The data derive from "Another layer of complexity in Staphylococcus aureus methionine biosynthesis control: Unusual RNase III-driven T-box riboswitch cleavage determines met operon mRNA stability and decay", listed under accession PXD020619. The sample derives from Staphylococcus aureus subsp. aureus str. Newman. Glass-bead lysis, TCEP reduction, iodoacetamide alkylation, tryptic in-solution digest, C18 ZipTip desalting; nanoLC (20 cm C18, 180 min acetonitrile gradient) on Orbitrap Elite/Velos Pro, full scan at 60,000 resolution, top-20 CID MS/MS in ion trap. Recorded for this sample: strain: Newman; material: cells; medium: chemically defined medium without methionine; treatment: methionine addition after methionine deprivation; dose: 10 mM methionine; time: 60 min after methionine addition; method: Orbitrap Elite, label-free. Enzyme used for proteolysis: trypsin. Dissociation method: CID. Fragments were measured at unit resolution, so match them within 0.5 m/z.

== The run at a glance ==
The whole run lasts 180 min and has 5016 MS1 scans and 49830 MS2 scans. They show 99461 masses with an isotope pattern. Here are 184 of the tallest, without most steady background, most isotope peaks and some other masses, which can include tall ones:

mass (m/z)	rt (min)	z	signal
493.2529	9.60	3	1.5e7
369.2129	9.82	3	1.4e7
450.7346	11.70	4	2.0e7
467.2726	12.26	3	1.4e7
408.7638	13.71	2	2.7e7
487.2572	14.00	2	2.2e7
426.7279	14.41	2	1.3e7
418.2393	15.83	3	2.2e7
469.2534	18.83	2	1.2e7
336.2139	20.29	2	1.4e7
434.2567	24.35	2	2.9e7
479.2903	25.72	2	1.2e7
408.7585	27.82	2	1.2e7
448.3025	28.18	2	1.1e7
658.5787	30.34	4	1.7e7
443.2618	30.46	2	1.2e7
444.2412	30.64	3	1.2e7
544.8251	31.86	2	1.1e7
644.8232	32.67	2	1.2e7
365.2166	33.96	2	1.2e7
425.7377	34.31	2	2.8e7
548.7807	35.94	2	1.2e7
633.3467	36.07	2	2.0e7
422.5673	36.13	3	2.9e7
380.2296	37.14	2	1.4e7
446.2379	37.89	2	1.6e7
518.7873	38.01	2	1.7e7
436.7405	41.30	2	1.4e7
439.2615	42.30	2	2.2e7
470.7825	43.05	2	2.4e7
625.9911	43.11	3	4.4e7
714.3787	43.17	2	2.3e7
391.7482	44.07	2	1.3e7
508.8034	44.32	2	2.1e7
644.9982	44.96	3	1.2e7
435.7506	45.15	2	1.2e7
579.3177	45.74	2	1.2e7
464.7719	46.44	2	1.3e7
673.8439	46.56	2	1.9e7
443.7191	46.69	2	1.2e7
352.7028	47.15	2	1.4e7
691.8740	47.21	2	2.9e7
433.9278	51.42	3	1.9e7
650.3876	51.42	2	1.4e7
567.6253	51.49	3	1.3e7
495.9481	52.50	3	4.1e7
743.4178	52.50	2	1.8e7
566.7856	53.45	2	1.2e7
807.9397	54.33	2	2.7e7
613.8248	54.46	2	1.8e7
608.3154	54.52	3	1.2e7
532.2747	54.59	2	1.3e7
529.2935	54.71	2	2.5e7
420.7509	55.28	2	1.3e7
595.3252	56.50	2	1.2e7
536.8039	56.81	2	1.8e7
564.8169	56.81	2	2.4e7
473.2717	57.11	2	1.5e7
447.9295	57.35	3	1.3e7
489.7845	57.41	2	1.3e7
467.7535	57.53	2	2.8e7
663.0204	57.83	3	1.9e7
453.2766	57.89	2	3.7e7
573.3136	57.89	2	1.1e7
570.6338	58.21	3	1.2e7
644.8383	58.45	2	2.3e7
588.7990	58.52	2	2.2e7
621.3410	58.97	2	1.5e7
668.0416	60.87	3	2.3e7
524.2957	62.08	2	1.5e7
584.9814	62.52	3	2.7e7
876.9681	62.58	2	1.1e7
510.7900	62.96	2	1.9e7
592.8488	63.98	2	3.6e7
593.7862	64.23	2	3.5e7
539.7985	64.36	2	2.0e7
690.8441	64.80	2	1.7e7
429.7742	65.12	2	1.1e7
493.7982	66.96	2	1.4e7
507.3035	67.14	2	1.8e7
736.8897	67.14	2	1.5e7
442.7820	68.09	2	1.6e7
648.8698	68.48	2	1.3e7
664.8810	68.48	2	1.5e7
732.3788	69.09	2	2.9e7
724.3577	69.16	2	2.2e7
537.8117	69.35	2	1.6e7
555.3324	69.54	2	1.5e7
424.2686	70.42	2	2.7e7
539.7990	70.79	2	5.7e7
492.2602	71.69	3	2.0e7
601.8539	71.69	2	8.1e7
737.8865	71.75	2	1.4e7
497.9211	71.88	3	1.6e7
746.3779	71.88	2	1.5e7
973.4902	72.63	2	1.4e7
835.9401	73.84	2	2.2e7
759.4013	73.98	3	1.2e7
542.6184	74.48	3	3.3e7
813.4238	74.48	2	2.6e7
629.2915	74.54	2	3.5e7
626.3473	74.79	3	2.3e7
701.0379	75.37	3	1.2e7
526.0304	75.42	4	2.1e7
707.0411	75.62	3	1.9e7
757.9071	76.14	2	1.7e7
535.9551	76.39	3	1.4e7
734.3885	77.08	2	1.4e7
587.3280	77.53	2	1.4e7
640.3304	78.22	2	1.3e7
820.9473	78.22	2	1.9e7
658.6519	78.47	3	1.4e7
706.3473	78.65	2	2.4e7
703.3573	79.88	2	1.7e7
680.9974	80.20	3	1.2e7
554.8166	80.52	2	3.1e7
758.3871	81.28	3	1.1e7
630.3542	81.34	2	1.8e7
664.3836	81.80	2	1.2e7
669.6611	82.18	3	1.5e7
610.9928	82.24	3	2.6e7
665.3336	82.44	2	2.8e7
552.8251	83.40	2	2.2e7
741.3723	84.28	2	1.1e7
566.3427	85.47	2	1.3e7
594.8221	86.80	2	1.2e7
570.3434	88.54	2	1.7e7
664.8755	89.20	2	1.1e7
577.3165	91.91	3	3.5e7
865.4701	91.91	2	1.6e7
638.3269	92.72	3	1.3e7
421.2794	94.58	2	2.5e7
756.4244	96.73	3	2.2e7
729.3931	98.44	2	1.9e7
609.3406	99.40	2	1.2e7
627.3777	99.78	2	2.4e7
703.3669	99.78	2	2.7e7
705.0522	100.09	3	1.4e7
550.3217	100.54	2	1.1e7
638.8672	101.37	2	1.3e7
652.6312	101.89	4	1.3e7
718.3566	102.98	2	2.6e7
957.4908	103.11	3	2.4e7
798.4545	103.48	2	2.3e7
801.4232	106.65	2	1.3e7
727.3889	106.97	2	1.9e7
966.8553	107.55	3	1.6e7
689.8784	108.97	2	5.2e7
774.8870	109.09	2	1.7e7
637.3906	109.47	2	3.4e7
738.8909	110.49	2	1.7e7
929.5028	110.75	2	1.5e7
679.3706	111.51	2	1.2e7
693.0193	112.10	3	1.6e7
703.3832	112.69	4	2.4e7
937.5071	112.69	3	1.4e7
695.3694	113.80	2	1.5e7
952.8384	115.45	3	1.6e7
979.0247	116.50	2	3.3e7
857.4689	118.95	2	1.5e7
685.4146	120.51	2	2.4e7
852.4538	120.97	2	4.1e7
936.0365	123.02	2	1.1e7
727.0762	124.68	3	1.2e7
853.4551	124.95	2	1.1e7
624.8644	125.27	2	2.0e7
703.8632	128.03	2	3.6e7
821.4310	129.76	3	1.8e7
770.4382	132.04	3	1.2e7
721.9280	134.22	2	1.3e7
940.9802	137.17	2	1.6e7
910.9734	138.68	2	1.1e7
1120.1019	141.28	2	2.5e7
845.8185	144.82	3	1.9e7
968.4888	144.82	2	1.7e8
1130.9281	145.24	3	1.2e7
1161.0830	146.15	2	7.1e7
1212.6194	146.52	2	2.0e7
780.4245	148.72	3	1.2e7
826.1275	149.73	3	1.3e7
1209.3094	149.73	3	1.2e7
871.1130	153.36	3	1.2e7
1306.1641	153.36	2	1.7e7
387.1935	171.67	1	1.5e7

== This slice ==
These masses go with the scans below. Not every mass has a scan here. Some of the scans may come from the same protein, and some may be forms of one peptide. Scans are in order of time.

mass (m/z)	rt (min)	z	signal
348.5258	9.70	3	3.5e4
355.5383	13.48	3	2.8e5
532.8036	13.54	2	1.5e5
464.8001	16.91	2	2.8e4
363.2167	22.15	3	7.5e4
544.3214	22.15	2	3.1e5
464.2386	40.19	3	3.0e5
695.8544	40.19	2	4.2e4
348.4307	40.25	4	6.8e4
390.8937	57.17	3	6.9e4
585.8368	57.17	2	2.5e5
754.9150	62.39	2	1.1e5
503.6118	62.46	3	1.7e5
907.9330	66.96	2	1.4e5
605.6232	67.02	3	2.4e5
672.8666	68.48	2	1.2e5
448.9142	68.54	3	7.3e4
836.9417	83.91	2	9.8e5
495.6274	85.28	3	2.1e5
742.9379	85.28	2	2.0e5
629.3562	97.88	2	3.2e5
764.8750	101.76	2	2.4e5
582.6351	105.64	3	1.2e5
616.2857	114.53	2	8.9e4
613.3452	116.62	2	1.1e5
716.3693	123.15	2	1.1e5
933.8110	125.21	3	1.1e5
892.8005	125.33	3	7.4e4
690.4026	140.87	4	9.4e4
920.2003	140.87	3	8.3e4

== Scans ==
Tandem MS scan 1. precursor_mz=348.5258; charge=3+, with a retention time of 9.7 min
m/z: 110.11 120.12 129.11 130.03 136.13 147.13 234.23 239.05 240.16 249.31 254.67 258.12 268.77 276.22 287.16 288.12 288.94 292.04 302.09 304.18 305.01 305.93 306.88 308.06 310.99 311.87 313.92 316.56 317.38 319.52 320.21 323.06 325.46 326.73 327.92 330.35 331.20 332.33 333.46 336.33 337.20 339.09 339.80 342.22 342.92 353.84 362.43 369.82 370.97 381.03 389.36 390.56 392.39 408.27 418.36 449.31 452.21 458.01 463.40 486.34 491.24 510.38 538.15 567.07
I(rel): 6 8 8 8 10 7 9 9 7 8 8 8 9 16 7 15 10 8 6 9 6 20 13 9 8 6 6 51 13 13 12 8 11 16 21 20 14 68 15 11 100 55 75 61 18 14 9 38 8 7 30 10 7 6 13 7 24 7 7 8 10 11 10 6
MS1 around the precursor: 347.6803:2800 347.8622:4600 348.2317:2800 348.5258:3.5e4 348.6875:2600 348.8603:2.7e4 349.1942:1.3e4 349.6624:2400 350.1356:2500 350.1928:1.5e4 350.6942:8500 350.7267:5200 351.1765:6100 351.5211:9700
Matched peaks:
* 147.13 = y1 +K
* 276.22 = y2 +E
* 389.36 = y3 +I
* 268.77 = y4(2+) +F
* 254.67 = b4(2+)
* 129.11 = y1-H2O
* 258.12 = y2-H2O
* 110.11 = immonium H
* 120.12 = immonium F
Matches:
1. KHQNFIEK (prob. 99%)
Protein: thioredoxin-dependent peroxiredoxin (NWMN_1755, A0A0H3K9A6)

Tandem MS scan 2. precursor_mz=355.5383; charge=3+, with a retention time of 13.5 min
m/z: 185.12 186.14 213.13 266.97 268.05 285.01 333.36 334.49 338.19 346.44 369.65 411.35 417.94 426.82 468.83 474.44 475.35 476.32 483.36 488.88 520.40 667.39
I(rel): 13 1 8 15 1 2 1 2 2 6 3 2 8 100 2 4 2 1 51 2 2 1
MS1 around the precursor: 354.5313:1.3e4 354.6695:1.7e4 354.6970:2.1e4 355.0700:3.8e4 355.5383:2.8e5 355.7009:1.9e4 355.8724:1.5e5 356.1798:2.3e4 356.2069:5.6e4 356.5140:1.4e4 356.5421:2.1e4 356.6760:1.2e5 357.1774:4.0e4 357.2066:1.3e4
Matched peaks:
* 667.39 = y5
* 369.65 = y6(2+) +A
* 426.82 = y7(2+) +N
* 483.36 = y8(2+) +L
* 213.13 = b2 +VL
* 417.94 = y7-H2O(2+)
* 474.44 = y8-H2O(2+)
* 185.12 = a2
Matches:
1. VLNAFHHVK (prob. 99%)
Protein: Uncharacterized protein (NWMN_1215, A0A0H3K8C2)

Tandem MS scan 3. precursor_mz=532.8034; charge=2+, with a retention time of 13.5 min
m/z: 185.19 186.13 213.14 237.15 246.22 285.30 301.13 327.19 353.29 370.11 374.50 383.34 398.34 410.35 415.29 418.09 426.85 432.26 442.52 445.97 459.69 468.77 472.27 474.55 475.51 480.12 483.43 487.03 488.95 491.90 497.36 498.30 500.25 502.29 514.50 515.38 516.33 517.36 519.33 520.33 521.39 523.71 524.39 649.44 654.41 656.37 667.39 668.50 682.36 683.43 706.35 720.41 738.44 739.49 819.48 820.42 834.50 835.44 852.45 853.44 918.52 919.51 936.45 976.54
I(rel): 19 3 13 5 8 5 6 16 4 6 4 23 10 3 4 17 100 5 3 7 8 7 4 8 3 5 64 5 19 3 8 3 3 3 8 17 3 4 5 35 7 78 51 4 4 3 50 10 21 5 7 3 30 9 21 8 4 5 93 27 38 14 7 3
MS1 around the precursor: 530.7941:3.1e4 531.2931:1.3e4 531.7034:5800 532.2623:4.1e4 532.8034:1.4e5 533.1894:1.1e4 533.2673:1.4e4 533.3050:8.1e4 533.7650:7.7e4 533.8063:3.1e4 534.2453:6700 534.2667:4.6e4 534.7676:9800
The same neutral mass as scan 2, at another charge and at about the same time. Recurring here: scan 2's b2, y5, y7(2+) and y8(2+).
Matched peaks:
* 246.22 = y2 +VK
* 383.34 = y3 +H
* 520.33 = y4 +H
* 667.39 = y5 +F
* 738.44 = y6 +A
* 852.45 = y7 +N
* 426.85 = y7(2+)
* 483.43 = y8(2+) +L
* 213.14 = b2 +VL
* 327.19 = b3 +N
* 398.34 = b4 +A
* 682.36 = b6 +FH
* 819.48 = b7 +H
* 918.52 = b8 +V
* 502.29 = y4-H2O
* 720.41 = y6-H2O
* 834.50 = y7-H2O
* 835.44 = y7-NH3
* 185.19 = a2
* 517.36 = a5
* 654.41 = a6
* 523.71 = parent-H2O(2+)
* 521.39 = y4+i
* 668.50 = y5+i
* 683.43 = b6+i
* 739.49 = y6+i
* 820.42 = b7+i
* 853.44 = y7+i
* 919.51 = b8+i
Matches:
1. VLNAFHHVK (prob. 99%)
Protein: Uncharacterized protein (NWMN_1215, A0A0H3K8C2)

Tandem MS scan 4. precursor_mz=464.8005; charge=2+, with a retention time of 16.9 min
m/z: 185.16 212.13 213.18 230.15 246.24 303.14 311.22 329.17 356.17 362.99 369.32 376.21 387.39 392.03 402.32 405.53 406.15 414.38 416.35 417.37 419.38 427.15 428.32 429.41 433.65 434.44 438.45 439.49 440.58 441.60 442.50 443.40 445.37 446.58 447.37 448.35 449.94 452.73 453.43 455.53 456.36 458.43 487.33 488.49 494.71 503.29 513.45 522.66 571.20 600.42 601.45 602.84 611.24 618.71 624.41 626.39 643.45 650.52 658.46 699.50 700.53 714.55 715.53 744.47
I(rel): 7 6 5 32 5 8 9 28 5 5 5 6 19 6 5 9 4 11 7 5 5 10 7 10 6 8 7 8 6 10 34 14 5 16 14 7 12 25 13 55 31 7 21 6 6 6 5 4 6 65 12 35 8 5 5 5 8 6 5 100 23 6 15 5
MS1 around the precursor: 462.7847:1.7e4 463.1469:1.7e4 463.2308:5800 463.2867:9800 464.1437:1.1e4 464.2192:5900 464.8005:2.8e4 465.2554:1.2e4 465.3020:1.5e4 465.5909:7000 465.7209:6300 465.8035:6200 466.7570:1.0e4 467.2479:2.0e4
Matched peaks:
* 303.14 = y2 +QR
* 416.35 = y3 +I
* 487.33 = y4 +A
* 600.42 = y5 +I
* 699.50 = y6 +V
* 230.15 = b2 +TK
* 329.17 = b3 +V
* 442.50 = b4 +I
* 513.45 = b5 +A
* 626.39 = b6 +I
* 212.13 = b2-H2O
* 311.22 = b3-H2O
* 414.38 = y7(2+) or a4
* 455.53 = parent-H2O(2+)
* 488.49 = y4+i
* 601.45 = y5+i
* 700.53 = y6+i
Matches:
1. TKVIAIQR (prob. 99%)
Protein: Uncharacterized protein (NWMN_1215, A0A0H3K8C2)

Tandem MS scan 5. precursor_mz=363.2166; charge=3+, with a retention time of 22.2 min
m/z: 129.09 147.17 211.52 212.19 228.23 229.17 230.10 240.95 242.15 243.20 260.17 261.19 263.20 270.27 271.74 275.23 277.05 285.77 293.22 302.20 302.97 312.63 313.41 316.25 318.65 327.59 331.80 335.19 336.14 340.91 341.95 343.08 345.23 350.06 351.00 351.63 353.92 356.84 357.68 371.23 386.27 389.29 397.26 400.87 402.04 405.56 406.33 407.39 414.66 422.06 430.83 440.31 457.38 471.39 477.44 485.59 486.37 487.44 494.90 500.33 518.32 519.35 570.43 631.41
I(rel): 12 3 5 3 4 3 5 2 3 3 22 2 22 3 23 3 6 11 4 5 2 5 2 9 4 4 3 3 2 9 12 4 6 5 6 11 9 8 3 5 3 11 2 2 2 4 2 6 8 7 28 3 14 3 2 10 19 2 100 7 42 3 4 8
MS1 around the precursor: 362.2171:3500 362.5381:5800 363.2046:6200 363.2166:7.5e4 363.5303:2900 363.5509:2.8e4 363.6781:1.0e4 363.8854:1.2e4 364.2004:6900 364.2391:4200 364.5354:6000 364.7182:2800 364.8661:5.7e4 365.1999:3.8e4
Matched peaks:
* 147.17 = y1 +K
* 389.29 = y3 +EL
* 518.32 = y4 +E
* 631.41 = y5 +I
* 316.25 = y5(2+)
* 430.83 = y7(2+) +TQ
* 494.90 = y8(2+) +K
* 228.23 = b2 +VK
* 457.38 = b4 +TQ
* 570.43 = b5 +I
* 285.77 = b5(2+)
* 129.09 = y1-H2O
* 519.35 = y4+i
Matches:
1. VKTQIEELK (prob. 99%)
Protein: thioredoxin-dependent peroxiredoxin (NWMN_1755, A0A0H3K9A6)

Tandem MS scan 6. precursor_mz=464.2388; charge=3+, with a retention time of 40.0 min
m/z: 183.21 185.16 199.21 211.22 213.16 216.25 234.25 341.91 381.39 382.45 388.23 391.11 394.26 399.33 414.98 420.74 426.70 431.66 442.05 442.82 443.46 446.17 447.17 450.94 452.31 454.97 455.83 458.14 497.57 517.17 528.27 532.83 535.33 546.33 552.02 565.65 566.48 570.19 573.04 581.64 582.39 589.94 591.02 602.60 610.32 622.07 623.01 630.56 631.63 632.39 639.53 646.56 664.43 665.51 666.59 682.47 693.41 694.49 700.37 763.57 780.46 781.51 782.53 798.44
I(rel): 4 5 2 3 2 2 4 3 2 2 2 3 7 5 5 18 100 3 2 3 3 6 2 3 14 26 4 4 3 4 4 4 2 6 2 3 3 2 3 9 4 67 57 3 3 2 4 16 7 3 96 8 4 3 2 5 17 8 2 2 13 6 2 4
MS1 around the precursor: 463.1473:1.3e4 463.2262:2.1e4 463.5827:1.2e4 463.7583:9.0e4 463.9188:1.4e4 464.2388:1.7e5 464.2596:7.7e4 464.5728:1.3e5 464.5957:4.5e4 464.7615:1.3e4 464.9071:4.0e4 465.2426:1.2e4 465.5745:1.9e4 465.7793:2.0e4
Matched peaks:
* 535.33 = y4
* 682.47 = y5 +F
* 639.53 = y10(2+)
* 426.70 = y10(3+)
* 211.22 = b2 +LP
* 610.32 = b5 +FDH
* 630.56 = y10-H2O(2+)
Matches:
1. LPFDHVFHHNK (prob. 99%)
Protein: NADPH-dependent oxidoreductase (NWMN_0373, A0A0H3KED1)

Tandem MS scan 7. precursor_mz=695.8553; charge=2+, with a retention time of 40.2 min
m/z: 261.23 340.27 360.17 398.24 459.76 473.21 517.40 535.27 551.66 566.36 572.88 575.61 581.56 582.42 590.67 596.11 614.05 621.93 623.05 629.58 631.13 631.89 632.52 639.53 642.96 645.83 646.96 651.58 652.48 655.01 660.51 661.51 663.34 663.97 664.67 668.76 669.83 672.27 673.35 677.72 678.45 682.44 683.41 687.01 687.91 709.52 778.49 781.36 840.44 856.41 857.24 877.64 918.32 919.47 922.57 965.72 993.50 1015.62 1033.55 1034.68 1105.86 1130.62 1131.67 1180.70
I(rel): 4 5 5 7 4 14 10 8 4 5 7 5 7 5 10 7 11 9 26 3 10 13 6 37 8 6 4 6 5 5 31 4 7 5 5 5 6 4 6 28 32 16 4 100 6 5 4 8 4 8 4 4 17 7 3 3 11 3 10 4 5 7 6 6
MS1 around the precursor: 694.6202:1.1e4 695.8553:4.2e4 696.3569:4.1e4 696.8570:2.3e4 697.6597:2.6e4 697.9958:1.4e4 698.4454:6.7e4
Same neutral mass as scan 6, in a different charge state and at about the same time. Shared peaks include scan 6's y4, y5 and y10(2+).
Matched peaks:
* 261.23 = y2 +NK
* 398.24 = y3 +H
* 535.27 = y4 +H
* 682.44 = y5 +F
* 781.36 = y6 +V
* 918.32 = y7 +H
* 459.76 = y7(2+)
* 1033.55 = y8 +D
* 517.40 = y8(2+)
* 1180.70 = y9 +F
* 590.67 = y9(2+)
* 639.53 = y10(2+) +P
* 473.21 = b4
* 856.41 = b7 +HVF
* 993.50 = b8 +H
* 1130.62 = b9 +H
* 623.05 = b10(2+) +N
* 340.27 = b3-H2O
* 687.01 = parent-H2O(2+)
* 683.41 = y5+i
* 857.24 = b7+i
* 919.47 = y7+i
* 1034.68 = y8+i
* 1131.67 = b9+i
Matches:
1. LPFDHVFHHNK (prob. 99%)
Protein: NADPH-dependent oxidoreductase (NWMN_0373, A0A0H3KED1)

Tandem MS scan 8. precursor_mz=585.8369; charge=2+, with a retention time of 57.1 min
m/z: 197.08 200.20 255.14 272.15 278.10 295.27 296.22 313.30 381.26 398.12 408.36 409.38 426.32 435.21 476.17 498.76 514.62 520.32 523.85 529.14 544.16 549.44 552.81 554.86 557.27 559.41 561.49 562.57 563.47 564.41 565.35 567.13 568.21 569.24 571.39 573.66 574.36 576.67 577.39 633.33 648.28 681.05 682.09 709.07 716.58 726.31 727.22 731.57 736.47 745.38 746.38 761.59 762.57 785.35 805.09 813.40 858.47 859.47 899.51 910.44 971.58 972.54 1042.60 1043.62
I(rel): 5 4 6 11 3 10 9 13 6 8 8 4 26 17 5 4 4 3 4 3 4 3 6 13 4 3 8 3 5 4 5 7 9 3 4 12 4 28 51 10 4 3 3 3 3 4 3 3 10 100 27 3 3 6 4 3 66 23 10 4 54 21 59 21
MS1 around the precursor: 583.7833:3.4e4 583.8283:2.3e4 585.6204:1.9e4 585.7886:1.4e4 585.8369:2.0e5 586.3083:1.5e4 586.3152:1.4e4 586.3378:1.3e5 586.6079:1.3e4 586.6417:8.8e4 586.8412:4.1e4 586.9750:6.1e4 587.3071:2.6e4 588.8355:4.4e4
Matched peaks:
* 272.15 = y2 +PR
* 435.21 = y3 +Y
* 745.38 = y5 +YF
* 858.47 = y6 +I
* 971.58 = y7 +I
* 1042.60 = y8 +A
* 200.20 = b2 +KA
* 313.30 = b3 +I
* 426.32 = b4 +I
* 736.47 = b6 +YF
* 899.51 = b7 +Y
* 255.14 = y2-NH3
* 565.35 = y4-NH3
* 295.27 = b3-H2O
* 408.36 = b4-H2O
* 571.39 = b5-H2O
* 576.67 = parent-H2O(2+)
* 746.38 = y5+i
* 859.47 = y6+i
* 972.54 = y7+i
* 1043.62 = y8+i
Matches:
1. KAIIYFYPR (prob. 99%)
Protein: thioredoxin-dependent peroxiredoxin (NWMN_1755, A0A0H3K9A6)

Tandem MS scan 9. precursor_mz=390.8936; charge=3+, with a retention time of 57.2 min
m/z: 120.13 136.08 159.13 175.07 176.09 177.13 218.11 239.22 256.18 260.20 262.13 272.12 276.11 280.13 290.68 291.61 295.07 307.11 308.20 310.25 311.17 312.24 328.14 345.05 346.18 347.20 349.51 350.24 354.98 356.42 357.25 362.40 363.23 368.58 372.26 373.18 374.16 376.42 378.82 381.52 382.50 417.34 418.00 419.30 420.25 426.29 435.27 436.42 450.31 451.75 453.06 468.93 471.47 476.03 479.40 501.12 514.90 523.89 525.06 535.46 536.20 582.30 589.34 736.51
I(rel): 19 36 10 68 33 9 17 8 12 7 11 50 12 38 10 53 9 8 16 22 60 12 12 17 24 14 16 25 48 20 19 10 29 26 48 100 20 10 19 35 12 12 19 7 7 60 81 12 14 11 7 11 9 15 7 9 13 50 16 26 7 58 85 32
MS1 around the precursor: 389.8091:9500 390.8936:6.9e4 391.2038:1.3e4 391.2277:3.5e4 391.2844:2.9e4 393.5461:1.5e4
The same neutral mass as scan 8, in a different charge state and at about the same time. Shared peaks include scan 8's b4, b6, y2 and y3.
Matched peaks:
* 175.07 = y1 +R
* 272.12 = y2 +P
* 435.27 = y3 +Y
* 218.11 = y3(2+)
* 582.30 = y4 +F
* 291.61 = y4(2+)
* 373.18 = y5(2+) +Y
* 426.29 = b4
* 589.34 = b5 +Y
* 736.51 = b6 +F
* 450.31 = b7(2+) +Y
* 120.13 = immonium F
* 136.08 = immonium Y
* 436.42 = y3+i
Matches:
1. KAIIYFYPR (prob. 99%)
Protein: thioredoxin-dependent peroxiredoxin (NWMN_1755, A0A0H3K9A6)

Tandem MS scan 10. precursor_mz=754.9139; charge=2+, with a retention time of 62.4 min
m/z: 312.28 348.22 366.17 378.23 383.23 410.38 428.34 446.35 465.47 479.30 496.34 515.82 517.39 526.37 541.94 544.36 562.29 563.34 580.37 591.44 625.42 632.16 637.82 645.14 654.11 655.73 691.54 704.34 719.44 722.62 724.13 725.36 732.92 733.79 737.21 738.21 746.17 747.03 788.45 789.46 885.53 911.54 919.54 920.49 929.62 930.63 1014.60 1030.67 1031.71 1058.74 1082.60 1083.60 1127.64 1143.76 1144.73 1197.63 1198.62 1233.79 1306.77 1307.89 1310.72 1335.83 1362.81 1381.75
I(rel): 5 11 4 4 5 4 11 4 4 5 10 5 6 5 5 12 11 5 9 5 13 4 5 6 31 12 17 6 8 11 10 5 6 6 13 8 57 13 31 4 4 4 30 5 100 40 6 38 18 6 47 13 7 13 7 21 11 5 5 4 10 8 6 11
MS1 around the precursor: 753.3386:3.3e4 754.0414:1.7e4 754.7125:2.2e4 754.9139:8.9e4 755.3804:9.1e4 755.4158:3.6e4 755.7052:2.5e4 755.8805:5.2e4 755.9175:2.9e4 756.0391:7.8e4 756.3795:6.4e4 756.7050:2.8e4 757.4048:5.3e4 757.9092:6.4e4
Matched peaks:
* 517.39 = y4
* 719.44 = y6 +SD
* 929.62 = y8 +PL
* 465.47 = y8(2+)
* 1030.67 = y9 +T
* 515.82 = y9(2+)
* 1143.76 = y10 +L
* 1306.77 = y11 +Y
* 654.11 = y11(2+)
* 366.17 = b3 +TTY
* 479.30 = b4 +L
* 580.37 = b5 +T
* 1233.79 = b11
* 1362.81 = b12 +E
* 911.54 = y8-H2O
* 348.22 = b3-H2O
* 562.29 = b5-H2O
* 746.17 = parent-H2O(2+)
* 563.34 = b5-H2O+i
* 930.63 = y8+i
* 1031.71 = y9+i
* 1144.73 = y10+i
* 1307.89 = y11+i
Matches:
1. TTYLTPLSDKIEK (prob. 99%)
Protein: Riboflavin biosynthesis protein (ribF, A0A0H3K8A3)

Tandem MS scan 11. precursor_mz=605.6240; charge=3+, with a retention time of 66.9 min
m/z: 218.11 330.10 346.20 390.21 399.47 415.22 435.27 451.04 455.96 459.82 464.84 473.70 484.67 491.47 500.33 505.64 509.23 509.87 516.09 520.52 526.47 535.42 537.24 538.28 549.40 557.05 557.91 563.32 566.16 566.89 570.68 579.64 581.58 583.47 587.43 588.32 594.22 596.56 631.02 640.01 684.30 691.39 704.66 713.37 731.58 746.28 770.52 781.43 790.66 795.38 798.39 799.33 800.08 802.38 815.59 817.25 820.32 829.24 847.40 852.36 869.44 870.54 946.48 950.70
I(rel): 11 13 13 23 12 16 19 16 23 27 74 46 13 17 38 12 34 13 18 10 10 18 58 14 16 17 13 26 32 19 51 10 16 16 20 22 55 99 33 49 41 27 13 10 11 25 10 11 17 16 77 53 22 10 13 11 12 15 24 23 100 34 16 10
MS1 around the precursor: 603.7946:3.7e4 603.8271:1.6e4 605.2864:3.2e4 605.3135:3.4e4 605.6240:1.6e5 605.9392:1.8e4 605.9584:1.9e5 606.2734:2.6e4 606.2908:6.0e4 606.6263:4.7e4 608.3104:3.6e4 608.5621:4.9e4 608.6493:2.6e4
Matched peaks:
* 218.11 = y2 +AK
* 390.21 = y4 +GD
* 537.24 = y5 +F
* 684.30 = y6 +F
* 798.39 = y7 +N
* 869.44 = y8 +A
* 435.27 = y8(2+)
* 484.67 = y9(2+) +V
* 535.42 = y10(2+) +T
* 330.10 = b3 +SNK
* 746.28 = b7
* 847.40 = b8 +T
* 946.48 = b9 +V
* 473.70 = b9(2+)
* 509.23 = b10(2+) +A
* 566.16 = b11(2+) +N
* 640.01 = b12(2+) +F
* 713.37 = b13(2+) +F
* 415.22 = b8-H2O(2+)
* 464.84 = b9-H2O(2+)
* 500.33 = b10-H2O(2+)
* 631.02 = b12-H2O(2+)
* 538.28 = y5+i
* 870.54 = y8+i
Matches:
1. SNKGETETVANFFGDAK (prob. 99%)
Protein: Uncharacterized protein (NWMN_0763, A0A0H3K7P0)

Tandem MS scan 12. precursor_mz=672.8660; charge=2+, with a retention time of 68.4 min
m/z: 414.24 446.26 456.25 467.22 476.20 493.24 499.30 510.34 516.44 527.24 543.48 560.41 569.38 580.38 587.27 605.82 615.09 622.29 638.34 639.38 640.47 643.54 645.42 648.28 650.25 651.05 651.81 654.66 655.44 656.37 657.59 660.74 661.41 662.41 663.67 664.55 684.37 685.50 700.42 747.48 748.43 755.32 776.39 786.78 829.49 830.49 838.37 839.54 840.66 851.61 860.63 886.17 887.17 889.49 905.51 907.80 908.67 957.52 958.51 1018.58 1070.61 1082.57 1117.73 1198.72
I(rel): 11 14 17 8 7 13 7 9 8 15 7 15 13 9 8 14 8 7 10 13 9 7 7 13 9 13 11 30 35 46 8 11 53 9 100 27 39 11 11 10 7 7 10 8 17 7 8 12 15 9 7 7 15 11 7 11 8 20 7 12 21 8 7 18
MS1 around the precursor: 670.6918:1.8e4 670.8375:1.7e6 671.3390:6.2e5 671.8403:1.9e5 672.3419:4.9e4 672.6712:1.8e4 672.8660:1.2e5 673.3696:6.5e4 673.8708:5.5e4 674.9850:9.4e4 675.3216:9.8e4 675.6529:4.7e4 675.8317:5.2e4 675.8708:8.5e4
Matched peaks:
* 516.44 = y4
* 645.42 = y5 +E
* 889.49 = y7 +ML
* 1117.73 = y9 +LD
* 456.25 = b4
* 587.27 = b5 +M
* 700.42 = b6 +L
* 829.49 = b7 +E
* 957.52 = b8 +Q
* 1070.61 = b9 +L
* 1198.72 = b10 +Q
* 499.30 = y4-NH3
* 569.38 = b5-H2O
* 663.67 = parent-H2O(2+)
* 830.49 = b7+i
* 958.51 = b8+i
Matches:
1. ARLDMLEQLQK (prob. 99%)
Protein: NADPH-dependent oxidoreductase (NWMN_0373, A0A0H3KED1)

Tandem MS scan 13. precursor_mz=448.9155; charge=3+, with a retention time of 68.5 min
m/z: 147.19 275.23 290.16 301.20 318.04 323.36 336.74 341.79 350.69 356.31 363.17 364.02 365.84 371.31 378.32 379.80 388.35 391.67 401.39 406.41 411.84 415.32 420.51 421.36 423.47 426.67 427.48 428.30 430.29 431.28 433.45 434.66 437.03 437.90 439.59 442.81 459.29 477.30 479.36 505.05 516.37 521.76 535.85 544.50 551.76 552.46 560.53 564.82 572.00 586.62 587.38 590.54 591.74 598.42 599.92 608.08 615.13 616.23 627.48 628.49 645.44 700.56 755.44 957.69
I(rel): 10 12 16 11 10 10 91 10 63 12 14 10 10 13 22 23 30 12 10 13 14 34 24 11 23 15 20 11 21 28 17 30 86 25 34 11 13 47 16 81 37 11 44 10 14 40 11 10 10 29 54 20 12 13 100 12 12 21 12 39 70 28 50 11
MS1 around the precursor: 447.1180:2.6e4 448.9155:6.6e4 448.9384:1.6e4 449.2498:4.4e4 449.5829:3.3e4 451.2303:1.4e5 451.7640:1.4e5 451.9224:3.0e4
The same neutral mass as scan 12, in a different charge state and at about the same time. Shared peaks include scan 12's b5, b6, b8, y4 and y5.
Matched peaks:
* 147.19 = y1 +K
* 275.23 = y2 +Q
* 388.35 = y3 +L
* 516.37 = y4 +Q
* 645.44 = y5 +E
* 379.80 = y6(2+) +L
* 587.38 = b5
* 700.56 = b6 +L
* 350.69 = b6(2+)
* 415.32 = b7(2+) +E
* 957.69 = b8 +Q
* 479.36 = b8(2+)
* 535.85 = b9(2+) +L
* 599.92 = b10(2+) +Q
* 341.79 = b6-H2O(2+)
* 406.41 = b7-H2O(2+)
* 323.36 = y5(2+) or b3-H2O
Matches:
1. ARLDMLEQLQK (prob. 99%)
Protein: NADPH-dependent oxidoreductase (NWMN_0373, A0A0H3KED1)

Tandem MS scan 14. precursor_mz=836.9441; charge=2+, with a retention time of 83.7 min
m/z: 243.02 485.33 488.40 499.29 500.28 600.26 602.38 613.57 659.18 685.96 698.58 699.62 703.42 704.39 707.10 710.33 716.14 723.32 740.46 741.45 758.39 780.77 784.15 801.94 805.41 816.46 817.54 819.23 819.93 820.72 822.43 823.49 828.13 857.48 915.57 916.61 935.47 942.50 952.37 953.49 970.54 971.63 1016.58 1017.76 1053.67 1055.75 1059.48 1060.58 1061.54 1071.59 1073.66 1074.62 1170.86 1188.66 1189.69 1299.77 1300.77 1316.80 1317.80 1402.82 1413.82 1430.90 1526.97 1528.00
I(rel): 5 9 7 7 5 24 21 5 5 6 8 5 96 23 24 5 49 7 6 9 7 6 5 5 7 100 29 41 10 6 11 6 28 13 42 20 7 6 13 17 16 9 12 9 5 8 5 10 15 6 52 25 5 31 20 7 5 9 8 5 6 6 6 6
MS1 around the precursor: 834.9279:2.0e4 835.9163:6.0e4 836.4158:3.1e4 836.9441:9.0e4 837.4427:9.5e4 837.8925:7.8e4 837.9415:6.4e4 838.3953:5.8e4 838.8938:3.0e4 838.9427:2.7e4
Matched peaks:
* 488.40 = y4
* 602.38 = y5 +N
* 703.42 = y6 +T
* 816.46 = y7 +I
* 915.57 = y8 +V
* 1016.58 = y9 +T
* 1073.66 = y10 +G
* 1188.66 = y11 +D
* 1316.80 = y12 +Q
* 1430.90 = y13 +N
* 716.14 = y13(2+)
* 243.02 = b2 +LE
* 485.33 = b4 +NQ
* 600.26 = b5 +D
* 758.39 = b7 +GT
* 857.48 = b8 +V
* 970.54 = b9 +I
* 1071.59 = b10 +T
* 1526.97 = b14
* 1299.77 = y12-NH3
* 707.10 = y13-H2O(2+)
* 740.46 = b7-H2O
* 953.49 = b9-NH3
* 1053.67 = b10-H2O
* 942.50 = a9
* 828.13 = parent-H2O(2+)
* 704.39 = y6+i
* 817.54 = y7+i
* 916.61 = y8+i
* 971.63 = b9+i
* 1017.76 = y9+i
* 1074.62 = y10+i
* 1189.69 = y11+i
* 1317.80 = y12+i
* 1528.00 = b14+i
Matches:
1. LENQDGTVITNDILK (prob. 99%)
Protein: thioredoxin-dependent peroxiredoxin (NWMN_1755, A0A0H3K9A6)

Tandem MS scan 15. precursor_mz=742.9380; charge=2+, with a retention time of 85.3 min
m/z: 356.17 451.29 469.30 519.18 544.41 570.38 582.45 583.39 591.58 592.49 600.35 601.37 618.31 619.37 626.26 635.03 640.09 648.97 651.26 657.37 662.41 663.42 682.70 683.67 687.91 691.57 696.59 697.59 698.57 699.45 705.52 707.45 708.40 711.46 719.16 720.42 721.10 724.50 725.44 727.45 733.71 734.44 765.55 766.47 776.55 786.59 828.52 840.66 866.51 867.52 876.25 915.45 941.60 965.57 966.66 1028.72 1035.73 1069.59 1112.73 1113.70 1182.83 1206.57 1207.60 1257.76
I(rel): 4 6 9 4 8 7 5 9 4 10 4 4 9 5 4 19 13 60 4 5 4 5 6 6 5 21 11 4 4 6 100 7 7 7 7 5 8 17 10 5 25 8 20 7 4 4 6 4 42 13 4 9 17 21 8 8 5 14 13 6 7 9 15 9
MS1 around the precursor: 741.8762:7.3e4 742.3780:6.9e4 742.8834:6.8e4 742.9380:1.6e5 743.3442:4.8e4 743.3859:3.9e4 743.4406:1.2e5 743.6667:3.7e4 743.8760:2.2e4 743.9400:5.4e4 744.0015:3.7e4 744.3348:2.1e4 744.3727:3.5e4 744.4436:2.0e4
Against scan 5, the neutral mass is about 397.23 Da heavier. The peaks in common include that scan's b5. Shifted by that mass: scan 5's y1 to 544.41 (y5 here), y3 to 786.59 (y7 here), y4 to 915.45 (y8 here), y5 to 1028.72 (y9 here).
Matched peaks:
* 544.41 = y5
* 657.37 = y6 +L
* 786.59 = y7 +E
* 915.45 = y8 +E
* 1028.72 = y9 +I
* 1257.76 = y11 +TQ
* 570.38 = b5
* 699.45 = b6 +E
* 828.52 = b7 +E
* 941.60 = b8 +L
* 1069.59 = b9 +K
* 592.49 = b10(2+) +N
* 648.97 = b11(2+) +I
* 705.52 = b12(2+) +L
Matches:
1. VKTQIEELKNILG (prob. 99%)
Protein: thioredoxin-dependent peroxiredoxin (NWMN_1755, A0A0H3K9A6)

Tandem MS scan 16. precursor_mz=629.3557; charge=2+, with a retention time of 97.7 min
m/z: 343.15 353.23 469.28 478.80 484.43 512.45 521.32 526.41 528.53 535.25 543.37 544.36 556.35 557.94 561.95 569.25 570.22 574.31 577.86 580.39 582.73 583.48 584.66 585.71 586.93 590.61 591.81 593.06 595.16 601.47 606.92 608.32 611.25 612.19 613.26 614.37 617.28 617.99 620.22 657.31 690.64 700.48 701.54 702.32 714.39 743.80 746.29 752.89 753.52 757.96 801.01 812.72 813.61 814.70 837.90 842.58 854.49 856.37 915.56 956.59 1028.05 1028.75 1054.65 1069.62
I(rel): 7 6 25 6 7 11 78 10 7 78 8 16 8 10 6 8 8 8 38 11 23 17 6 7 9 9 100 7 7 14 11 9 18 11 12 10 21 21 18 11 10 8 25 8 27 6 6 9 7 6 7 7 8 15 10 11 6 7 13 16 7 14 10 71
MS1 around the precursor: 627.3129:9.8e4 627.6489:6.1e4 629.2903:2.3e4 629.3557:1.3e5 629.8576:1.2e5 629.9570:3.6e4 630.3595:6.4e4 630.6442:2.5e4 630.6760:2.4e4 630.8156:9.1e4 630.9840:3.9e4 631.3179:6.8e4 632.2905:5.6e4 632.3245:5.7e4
Compared with scan 15, this peptide measures about 227.16 Da lighter. Recurring here: scan 15's y5, y6, y8 and y9. Shifted by that mass, divided by the ion's charge: that scan's b5 to 343.15 (b3 here), b8 to 714.39 (b6 here), b9 to 842.58 (b7 here), b10(2+) to 478.80 (b8(2+) here), b11(2+) to 535.25 (b9(2+) here).
Matched peaks:
* 544.36 = y5
* 657.31 = y6 +L
* 915.56 = y8 +EE
* 1028.75 = y9 +I
* 343.15 = b3 +TQI
* 714.39 = b6 +EEL
* 842.58 = b7 +K
* 956.59 = b8 +N
* 478.80 = b8(2+)
* 1069.62 = b9 +I
* 535.25 = b9(2+)
* 591.81 = b10(2+) +L
Matches:
1. TQIEELKNILG (prob. 99%)
Protein: thioredoxin-dependent peroxiredoxin (NWMN_1755, A0A0H3K9A6)

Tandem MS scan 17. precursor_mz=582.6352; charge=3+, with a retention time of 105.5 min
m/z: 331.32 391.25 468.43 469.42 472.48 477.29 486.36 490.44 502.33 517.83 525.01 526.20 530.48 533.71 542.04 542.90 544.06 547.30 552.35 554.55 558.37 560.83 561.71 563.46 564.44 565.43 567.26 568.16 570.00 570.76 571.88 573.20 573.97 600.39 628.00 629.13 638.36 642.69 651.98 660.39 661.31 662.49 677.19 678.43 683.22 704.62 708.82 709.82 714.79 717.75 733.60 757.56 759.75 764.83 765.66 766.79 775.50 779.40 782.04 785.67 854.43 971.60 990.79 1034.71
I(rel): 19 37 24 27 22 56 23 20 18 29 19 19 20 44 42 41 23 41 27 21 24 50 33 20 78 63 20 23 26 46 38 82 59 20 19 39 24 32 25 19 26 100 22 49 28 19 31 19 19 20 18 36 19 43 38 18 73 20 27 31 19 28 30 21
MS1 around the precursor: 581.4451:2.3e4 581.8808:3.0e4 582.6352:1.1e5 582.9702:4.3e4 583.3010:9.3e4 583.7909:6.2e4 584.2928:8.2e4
Matched peaks:
* 391.25 = y3 +SER
* 490.44 = y4 +V
* 547.30 = y5 +G
* 662.49 = y6 +D
* 775.50 = y7 +L
* 785.67 = b7
* 971.60 = b9 +SV
* 486.36 = b9(2+)
* 600.39 = b11(2+) +LD
* 629.13 = b12(2+) +G
* 678.43 = b13(2+) +V
* 638.36 = b6-H2O
Matches:
1. EGKIDIESVLDGVSER (prob. 90%)
Protein: Uncharacterized protein (NWMN_1215, A0A0H3K8C2)

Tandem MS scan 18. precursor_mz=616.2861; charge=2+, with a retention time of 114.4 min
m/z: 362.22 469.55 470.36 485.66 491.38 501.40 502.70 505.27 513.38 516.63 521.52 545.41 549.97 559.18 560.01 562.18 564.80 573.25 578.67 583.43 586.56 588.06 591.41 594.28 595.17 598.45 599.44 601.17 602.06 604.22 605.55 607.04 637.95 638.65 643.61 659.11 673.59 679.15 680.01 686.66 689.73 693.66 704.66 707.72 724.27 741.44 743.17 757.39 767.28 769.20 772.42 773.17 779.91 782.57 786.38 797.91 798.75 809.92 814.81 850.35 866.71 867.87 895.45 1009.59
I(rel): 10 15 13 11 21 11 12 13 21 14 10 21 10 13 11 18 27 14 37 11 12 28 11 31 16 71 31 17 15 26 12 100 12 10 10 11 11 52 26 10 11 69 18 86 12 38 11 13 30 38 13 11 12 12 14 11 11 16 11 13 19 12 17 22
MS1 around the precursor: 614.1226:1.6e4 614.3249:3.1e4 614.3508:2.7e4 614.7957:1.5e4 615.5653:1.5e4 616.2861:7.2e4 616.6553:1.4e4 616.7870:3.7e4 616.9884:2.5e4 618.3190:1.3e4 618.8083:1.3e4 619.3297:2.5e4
Matched peaks:
* 594.28 = y5
* 741.44 = y6 +F
* 362.22 = b3 +TFI
* 491.38 = b4 +E
* 767.28 = b6 +FE
* 895.45 = b7 +Q
* 1009.59 = b8 +N
* 607.04 = parent-H2O(2+)
* 595.17 = y5+i
Matches:
1. TFIEFEQNFG (prob. 99%)
Protein: Uncharacterized protein (NWMN_0763, A0A0H3K7P0)

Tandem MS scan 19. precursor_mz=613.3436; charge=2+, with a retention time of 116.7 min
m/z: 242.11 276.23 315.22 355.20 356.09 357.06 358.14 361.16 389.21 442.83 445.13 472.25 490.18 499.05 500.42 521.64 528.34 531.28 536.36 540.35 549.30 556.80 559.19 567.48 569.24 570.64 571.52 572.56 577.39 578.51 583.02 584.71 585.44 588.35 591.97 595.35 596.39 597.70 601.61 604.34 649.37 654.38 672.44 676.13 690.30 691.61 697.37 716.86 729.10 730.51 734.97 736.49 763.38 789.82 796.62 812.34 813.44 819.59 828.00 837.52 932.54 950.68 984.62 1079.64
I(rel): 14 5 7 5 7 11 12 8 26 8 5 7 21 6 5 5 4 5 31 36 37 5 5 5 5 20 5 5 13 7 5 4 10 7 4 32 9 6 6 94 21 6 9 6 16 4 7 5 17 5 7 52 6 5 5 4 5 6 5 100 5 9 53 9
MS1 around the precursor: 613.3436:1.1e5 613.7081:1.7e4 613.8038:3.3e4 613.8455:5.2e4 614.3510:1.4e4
Matched peaks:
* 276.23 = y2 +EK
* 536.36 = y4 +FL
* 649.37 = y5 +L
* 736.49 = y6 +S
* 837.52 = y7 +T
* 984.62 = y8 +F
* 549.30 = y9(2+) +L
* 242.11 = b3 +GAL
* 490.18 = b5 +FT
* 577.39 = b6 +S
* 690.30 = b7 +L
* 950.68 = b9 +FL
* 1079.64 = b10 +E
* 472.25 = b5-H2O
* 559.19 = b6-H2O
* 672.44 = b7-H2O
* 932.54 = b9-H2O
* 389.21 = y3 or b4
* 604.34 = parent-H2O(2+)
Matches:
1. GALFTSLFLEK (prob. 99%)
Protein: Uncharacterized protein (NWMN_1215, A0A0H3K8C2)

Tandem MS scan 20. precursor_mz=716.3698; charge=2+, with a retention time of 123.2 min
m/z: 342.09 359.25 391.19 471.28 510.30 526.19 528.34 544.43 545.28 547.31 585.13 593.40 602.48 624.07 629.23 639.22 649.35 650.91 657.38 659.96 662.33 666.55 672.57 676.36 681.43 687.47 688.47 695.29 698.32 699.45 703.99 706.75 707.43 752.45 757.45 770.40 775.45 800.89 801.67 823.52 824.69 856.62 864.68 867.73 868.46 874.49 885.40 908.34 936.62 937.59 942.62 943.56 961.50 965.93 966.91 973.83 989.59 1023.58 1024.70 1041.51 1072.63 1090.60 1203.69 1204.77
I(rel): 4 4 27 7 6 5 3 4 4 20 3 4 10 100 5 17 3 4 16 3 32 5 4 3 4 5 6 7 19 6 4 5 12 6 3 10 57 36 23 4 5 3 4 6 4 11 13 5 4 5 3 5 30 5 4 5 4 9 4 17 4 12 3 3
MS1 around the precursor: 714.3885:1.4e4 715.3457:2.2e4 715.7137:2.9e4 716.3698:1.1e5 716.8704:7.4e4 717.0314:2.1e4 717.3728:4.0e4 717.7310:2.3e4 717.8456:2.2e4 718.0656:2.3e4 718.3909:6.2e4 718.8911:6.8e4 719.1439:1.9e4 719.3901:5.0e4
Relative to scan 17, the neutral mass is about 314.16 Da lighter. The peaks in common include scan 17's y3, y5, y6 and y7. Shifted by that mass: scan 17's b7 to 471.28 (b4 here), b9 to 657.38 (b6 here).
Matched peaks:
* 391.19 = y3 +SER
* 547.31 = y5 +GV
* 662.33 = y6 +D
* 775.45 = y7 +L
* 874.49 = y8 +V
* 961.50 = y9 +S
* 1090.60 = y10 +E
* 1203.69 = y11 +I
* 602.48 = y11(2+)
* 471.28 = b4
* 657.38 = b6 +SV
* 770.40 = b7 +L
* 885.40 = b8 +D
* 942.62 = b9 +G
* 1041.51 = b10 +V
* 757.45 = y7-H2O
* 943.56 = y9-H2O
* 1072.63 = y10-H2O
* 639.22 = b6-H2O
* 752.45 = b7-H2O
* 1023.58 = b10-H2O
* 707.43 = parent-H2O(2+)
* 1024.70 = b10-H2O+i
* 1204.77 = y11+i
Matches:
1. IDIESVLDGVSER (prob. 99%)
Protein: Uncharacterized protein (NWMN_1215, A0A0H3K8C2)

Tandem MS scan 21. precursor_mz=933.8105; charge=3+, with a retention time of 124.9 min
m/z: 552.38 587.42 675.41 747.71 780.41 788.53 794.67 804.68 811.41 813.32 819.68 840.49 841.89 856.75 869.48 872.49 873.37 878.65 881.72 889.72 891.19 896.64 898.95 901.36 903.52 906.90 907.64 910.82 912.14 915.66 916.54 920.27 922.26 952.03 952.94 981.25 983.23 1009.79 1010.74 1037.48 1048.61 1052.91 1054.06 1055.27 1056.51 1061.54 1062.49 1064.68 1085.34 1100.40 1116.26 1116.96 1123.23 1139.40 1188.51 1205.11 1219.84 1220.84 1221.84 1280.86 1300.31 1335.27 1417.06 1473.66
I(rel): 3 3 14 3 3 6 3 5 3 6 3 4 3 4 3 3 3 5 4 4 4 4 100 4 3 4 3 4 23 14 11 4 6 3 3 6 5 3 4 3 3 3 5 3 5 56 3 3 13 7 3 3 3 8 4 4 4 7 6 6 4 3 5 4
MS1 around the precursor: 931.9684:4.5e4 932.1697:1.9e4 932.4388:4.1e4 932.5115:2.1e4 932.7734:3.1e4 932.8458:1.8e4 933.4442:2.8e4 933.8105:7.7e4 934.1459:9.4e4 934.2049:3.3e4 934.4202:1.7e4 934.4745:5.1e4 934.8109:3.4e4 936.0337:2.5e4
Matched peaks: no ion series assigned
Matches: unassigned

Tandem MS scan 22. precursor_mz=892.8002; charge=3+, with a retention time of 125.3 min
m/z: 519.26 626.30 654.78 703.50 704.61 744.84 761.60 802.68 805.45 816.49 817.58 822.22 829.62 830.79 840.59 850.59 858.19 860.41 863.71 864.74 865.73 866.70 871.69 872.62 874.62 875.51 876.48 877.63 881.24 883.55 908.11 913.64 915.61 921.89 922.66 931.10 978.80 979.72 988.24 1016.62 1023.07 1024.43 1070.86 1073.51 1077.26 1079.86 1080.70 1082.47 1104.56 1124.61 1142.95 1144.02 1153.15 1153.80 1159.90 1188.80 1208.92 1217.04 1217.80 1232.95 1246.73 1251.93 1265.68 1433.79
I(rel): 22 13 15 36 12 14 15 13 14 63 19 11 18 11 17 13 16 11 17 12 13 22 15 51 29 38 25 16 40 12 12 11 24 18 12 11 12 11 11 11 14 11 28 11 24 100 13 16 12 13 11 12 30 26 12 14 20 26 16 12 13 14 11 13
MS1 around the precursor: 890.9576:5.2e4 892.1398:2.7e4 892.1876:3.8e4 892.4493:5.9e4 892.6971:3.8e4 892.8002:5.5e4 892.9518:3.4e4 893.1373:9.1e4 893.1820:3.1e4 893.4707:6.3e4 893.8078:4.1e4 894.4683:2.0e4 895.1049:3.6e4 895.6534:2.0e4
Compared with scan 14, this peptide measures about 1003.51 Da heavier. Shared peaks include scan 14's y6, y7, y8, y9 and y11. Moved by the same mass: that scan's b2 to 1246.73 (b10 here).
Matched peaks:
* 703.50 = y6
* 816.49 = y7 +I
* 915.61 = y8 +V
* 1016.62 = y9 +T
* 1188.80 = y11 +DG
* 1079.86 = y19(2+)
* 519.26 = b4
* 1246.73 = b10
* 744.84 = b12(2+) +NQ
* 802.68 = b13(2+) +D
* 881.24 = b15(2+) +GT
* 931.10 = b16(2+) +V
* 1265.68 = b22(2+)
* 872.62 = b15-H2O(2+)
* 704.61 = y6+i
* 817.58 = y7+i
Matches:
1. [Carbamidomethyl]-GEQFPIFKLENQDGTVITNDILK (prob. 60%)
2. GE[Carbamidomethyl]QFPIFKLENQDGTVITNDILK (prob. 10%)
These differ only in where the modification sits.
Protein: thioredoxin-dependent peroxiredoxin (NWMN_1755, A0A0H3K9A6), if the peptide is right

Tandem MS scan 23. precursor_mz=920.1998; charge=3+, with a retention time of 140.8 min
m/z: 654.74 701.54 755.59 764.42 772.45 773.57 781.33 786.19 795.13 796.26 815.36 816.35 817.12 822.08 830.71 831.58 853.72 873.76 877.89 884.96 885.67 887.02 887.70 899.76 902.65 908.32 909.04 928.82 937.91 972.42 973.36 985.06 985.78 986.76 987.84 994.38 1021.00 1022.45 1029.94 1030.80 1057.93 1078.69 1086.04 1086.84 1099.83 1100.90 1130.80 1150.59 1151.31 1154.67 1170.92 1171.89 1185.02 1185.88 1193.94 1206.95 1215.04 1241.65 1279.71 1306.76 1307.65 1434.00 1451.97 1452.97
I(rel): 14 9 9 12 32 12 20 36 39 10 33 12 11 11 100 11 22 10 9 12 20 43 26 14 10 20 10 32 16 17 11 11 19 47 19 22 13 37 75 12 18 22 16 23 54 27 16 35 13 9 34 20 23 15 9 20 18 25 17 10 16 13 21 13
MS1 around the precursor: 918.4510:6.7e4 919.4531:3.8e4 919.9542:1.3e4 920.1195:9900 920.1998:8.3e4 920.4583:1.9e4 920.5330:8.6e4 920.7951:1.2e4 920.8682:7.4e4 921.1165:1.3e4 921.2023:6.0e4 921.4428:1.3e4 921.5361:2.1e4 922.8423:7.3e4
Matched peaks:
* 701.54 = y6
* 772.45 = y7 +A
* 885.67 = y8 +I
* 986.76 = y9 +T
* 1099.83 = y10 +I
* 1170.92 = y11 +A
* 654.74 = y12(2+) +H
* 815.36 = y23(3+)
* 755.59 = b7
* 1206.95 = b11
* 1451.97 = b14 +SGT
* 795.13 = b15(2+) +H
* 830.71 = b16(2+) +A
* 887.02 = b17(2+) +I
* 937.91 = b18(2+) +T
* 994.38 = b19(2+) +I
* 1029.94 = b20(2+) +A
* 1150.59 = b22(2+) +LQ
* 1193.94 = b23(2+) +S
* 786.19 = b15-H2O(2+)
* 928.82 = b18-H2O(2+)
* 773.57 = y7+i
* 987.84 = y9+i
* 1100.90 = y10+i
* 1171.89 = y11+i
* 1452.97 = b14+i
Matches:
1. AEDAIVRPQIISGTHAITIALQSLLK (prob. 99%)
Protein: Uncharacterized protein (NWMN_1215, A0A0H3K8C2)

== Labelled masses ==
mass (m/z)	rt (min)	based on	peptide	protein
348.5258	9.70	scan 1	KHQNFIEK	thioredoxin-dependent peroxiredoxin (A0A0H3K9A6)
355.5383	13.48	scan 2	VLNAFHHVK	Uncharacterized protein (A0A0H3K8C2)
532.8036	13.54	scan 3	VLNAFHHVK	Uncharacterized protein (A0A0H3K8C2)
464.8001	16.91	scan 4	TKVIAIQR	Uncharacterized protein (A0A0H3K8C2)
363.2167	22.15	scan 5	VKTQIEELK	thioredoxin-dependent peroxiredoxin (A0A0H3K9A6)
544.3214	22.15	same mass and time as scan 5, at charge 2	VKTQIEELK	thioredoxin-dependent peroxiredoxin (A0A0H3K9A6)
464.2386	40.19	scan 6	LPFDHVFHHNK	NADPH-dependent oxidoreductase (A0A0H3KED1)
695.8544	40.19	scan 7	LPFDHVFHHNK	NADPH-dependent oxidoreductase (A0A0H3KED1)
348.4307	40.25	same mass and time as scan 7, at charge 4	LPFDHVFHHNK	NADPH-dependent oxidoreductase (A0A0H3KED1)
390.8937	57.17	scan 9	KAIIYFYPR	thioredoxin-dependent peroxiredoxin (A0A0H3K9A6)
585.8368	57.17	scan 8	KAIIYFYPR	thioredoxin-dependent peroxiredoxin (A0A0H3K9A6)
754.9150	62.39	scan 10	TTYLTPLSDKIEK	ribF
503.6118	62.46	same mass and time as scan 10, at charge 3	TTYLTPLSDKIEK	ribF
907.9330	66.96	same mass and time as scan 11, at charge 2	SNKGETETVANFFGDAK	Uncharacterized protein (A0A0H3K7P0)
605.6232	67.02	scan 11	SNKGETETVANFFGDAK	Uncharacterized protein (A0A0H3K7P0)
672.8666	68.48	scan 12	ARLDMLEQLQK	NADPH-dependent oxidoreductase (A0A0H3KED1)
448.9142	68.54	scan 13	ARLDMLEQLQK	NADPH-dependent oxidoreductase (A0A0H3KED1)
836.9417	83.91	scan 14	LENQDGTVITNDILK	thioredoxin-dependent peroxiredoxin (A0A0H3K9A6)
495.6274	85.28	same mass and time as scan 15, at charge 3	VKTQIEELKNILG	thioredoxin-dependent peroxiredoxin (A0A0H3K9A6)
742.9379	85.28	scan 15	VKTQIEELKNILG	thioredoxin-dependent peroxiredoxin (A0A0H3K9A6)
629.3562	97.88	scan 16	TQIEELKNILG	thioredoxin-dependent peroxiredoxin (A0A0H3K9A6)
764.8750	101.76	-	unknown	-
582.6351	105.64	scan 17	EGKIDIESVLDGVSER	Uncharacterized protein (A0A0H3K8C2)
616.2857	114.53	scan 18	TFIEFEQNFG	Uncharacterized protein (A0A0H3K7P0)
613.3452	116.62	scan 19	GALFTSLFLEK	Uncharacterized protein (A0A0H3K8C2)
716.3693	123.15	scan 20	IDIESVLDGVSER	Uncharacterized protein (A0A0H3K8C2)
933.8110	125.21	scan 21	unknown	-
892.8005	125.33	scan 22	[Carbamidomethyl]-GEQFPIFKLENQDGTVITNDILK (uncertain)	thioredoxin-dependent peroxiredoxin (A0A0H3K9A6), if the peptide is right
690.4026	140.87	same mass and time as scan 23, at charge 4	AEDAIVRPQIISGTHAITIALQSLLK	Uncharacterized protein (A0A0H3K8C2)
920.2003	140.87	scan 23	AEDAIVRPQIISGTHAITIALQSLLK	Uncharacterized protein (A0A0H3K8C2)

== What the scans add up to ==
- Scans 1, 5, 8, 9, 14, 15 and 16: 6 peptides of thioredoxin-dependent peroxiredoxin (NWMN_1755, A0A0H3K9A6). These scans cover residues 13-27, 30-38, 75-82 and 139-151 of its 151 residues. Scan 22 may belong here too.
- Scans 2, 3, 4, 17, 19, 20 and 23: 6 peptides of Uncharacterized protein (NWMN_1215, A0A0H3K8C2). These scans cover residues 33-41, 73-98, 142-165 and 288-298 of its 412 residues.
- Scans 6, 7, 12 and 13: 2 peptides of NADPH-dependent oxidoreductase (NWMN_0373, A0A0H3KED1). These scans cover residues 178-188 and 235-245 of its 251 residues.
- Scans 11 and 18: 2 peptides of Uncharacterized protein (NWMN_0763, A0A0H3K7P0). These scans cover residues 23-39 and 85-94 of its 94 residues.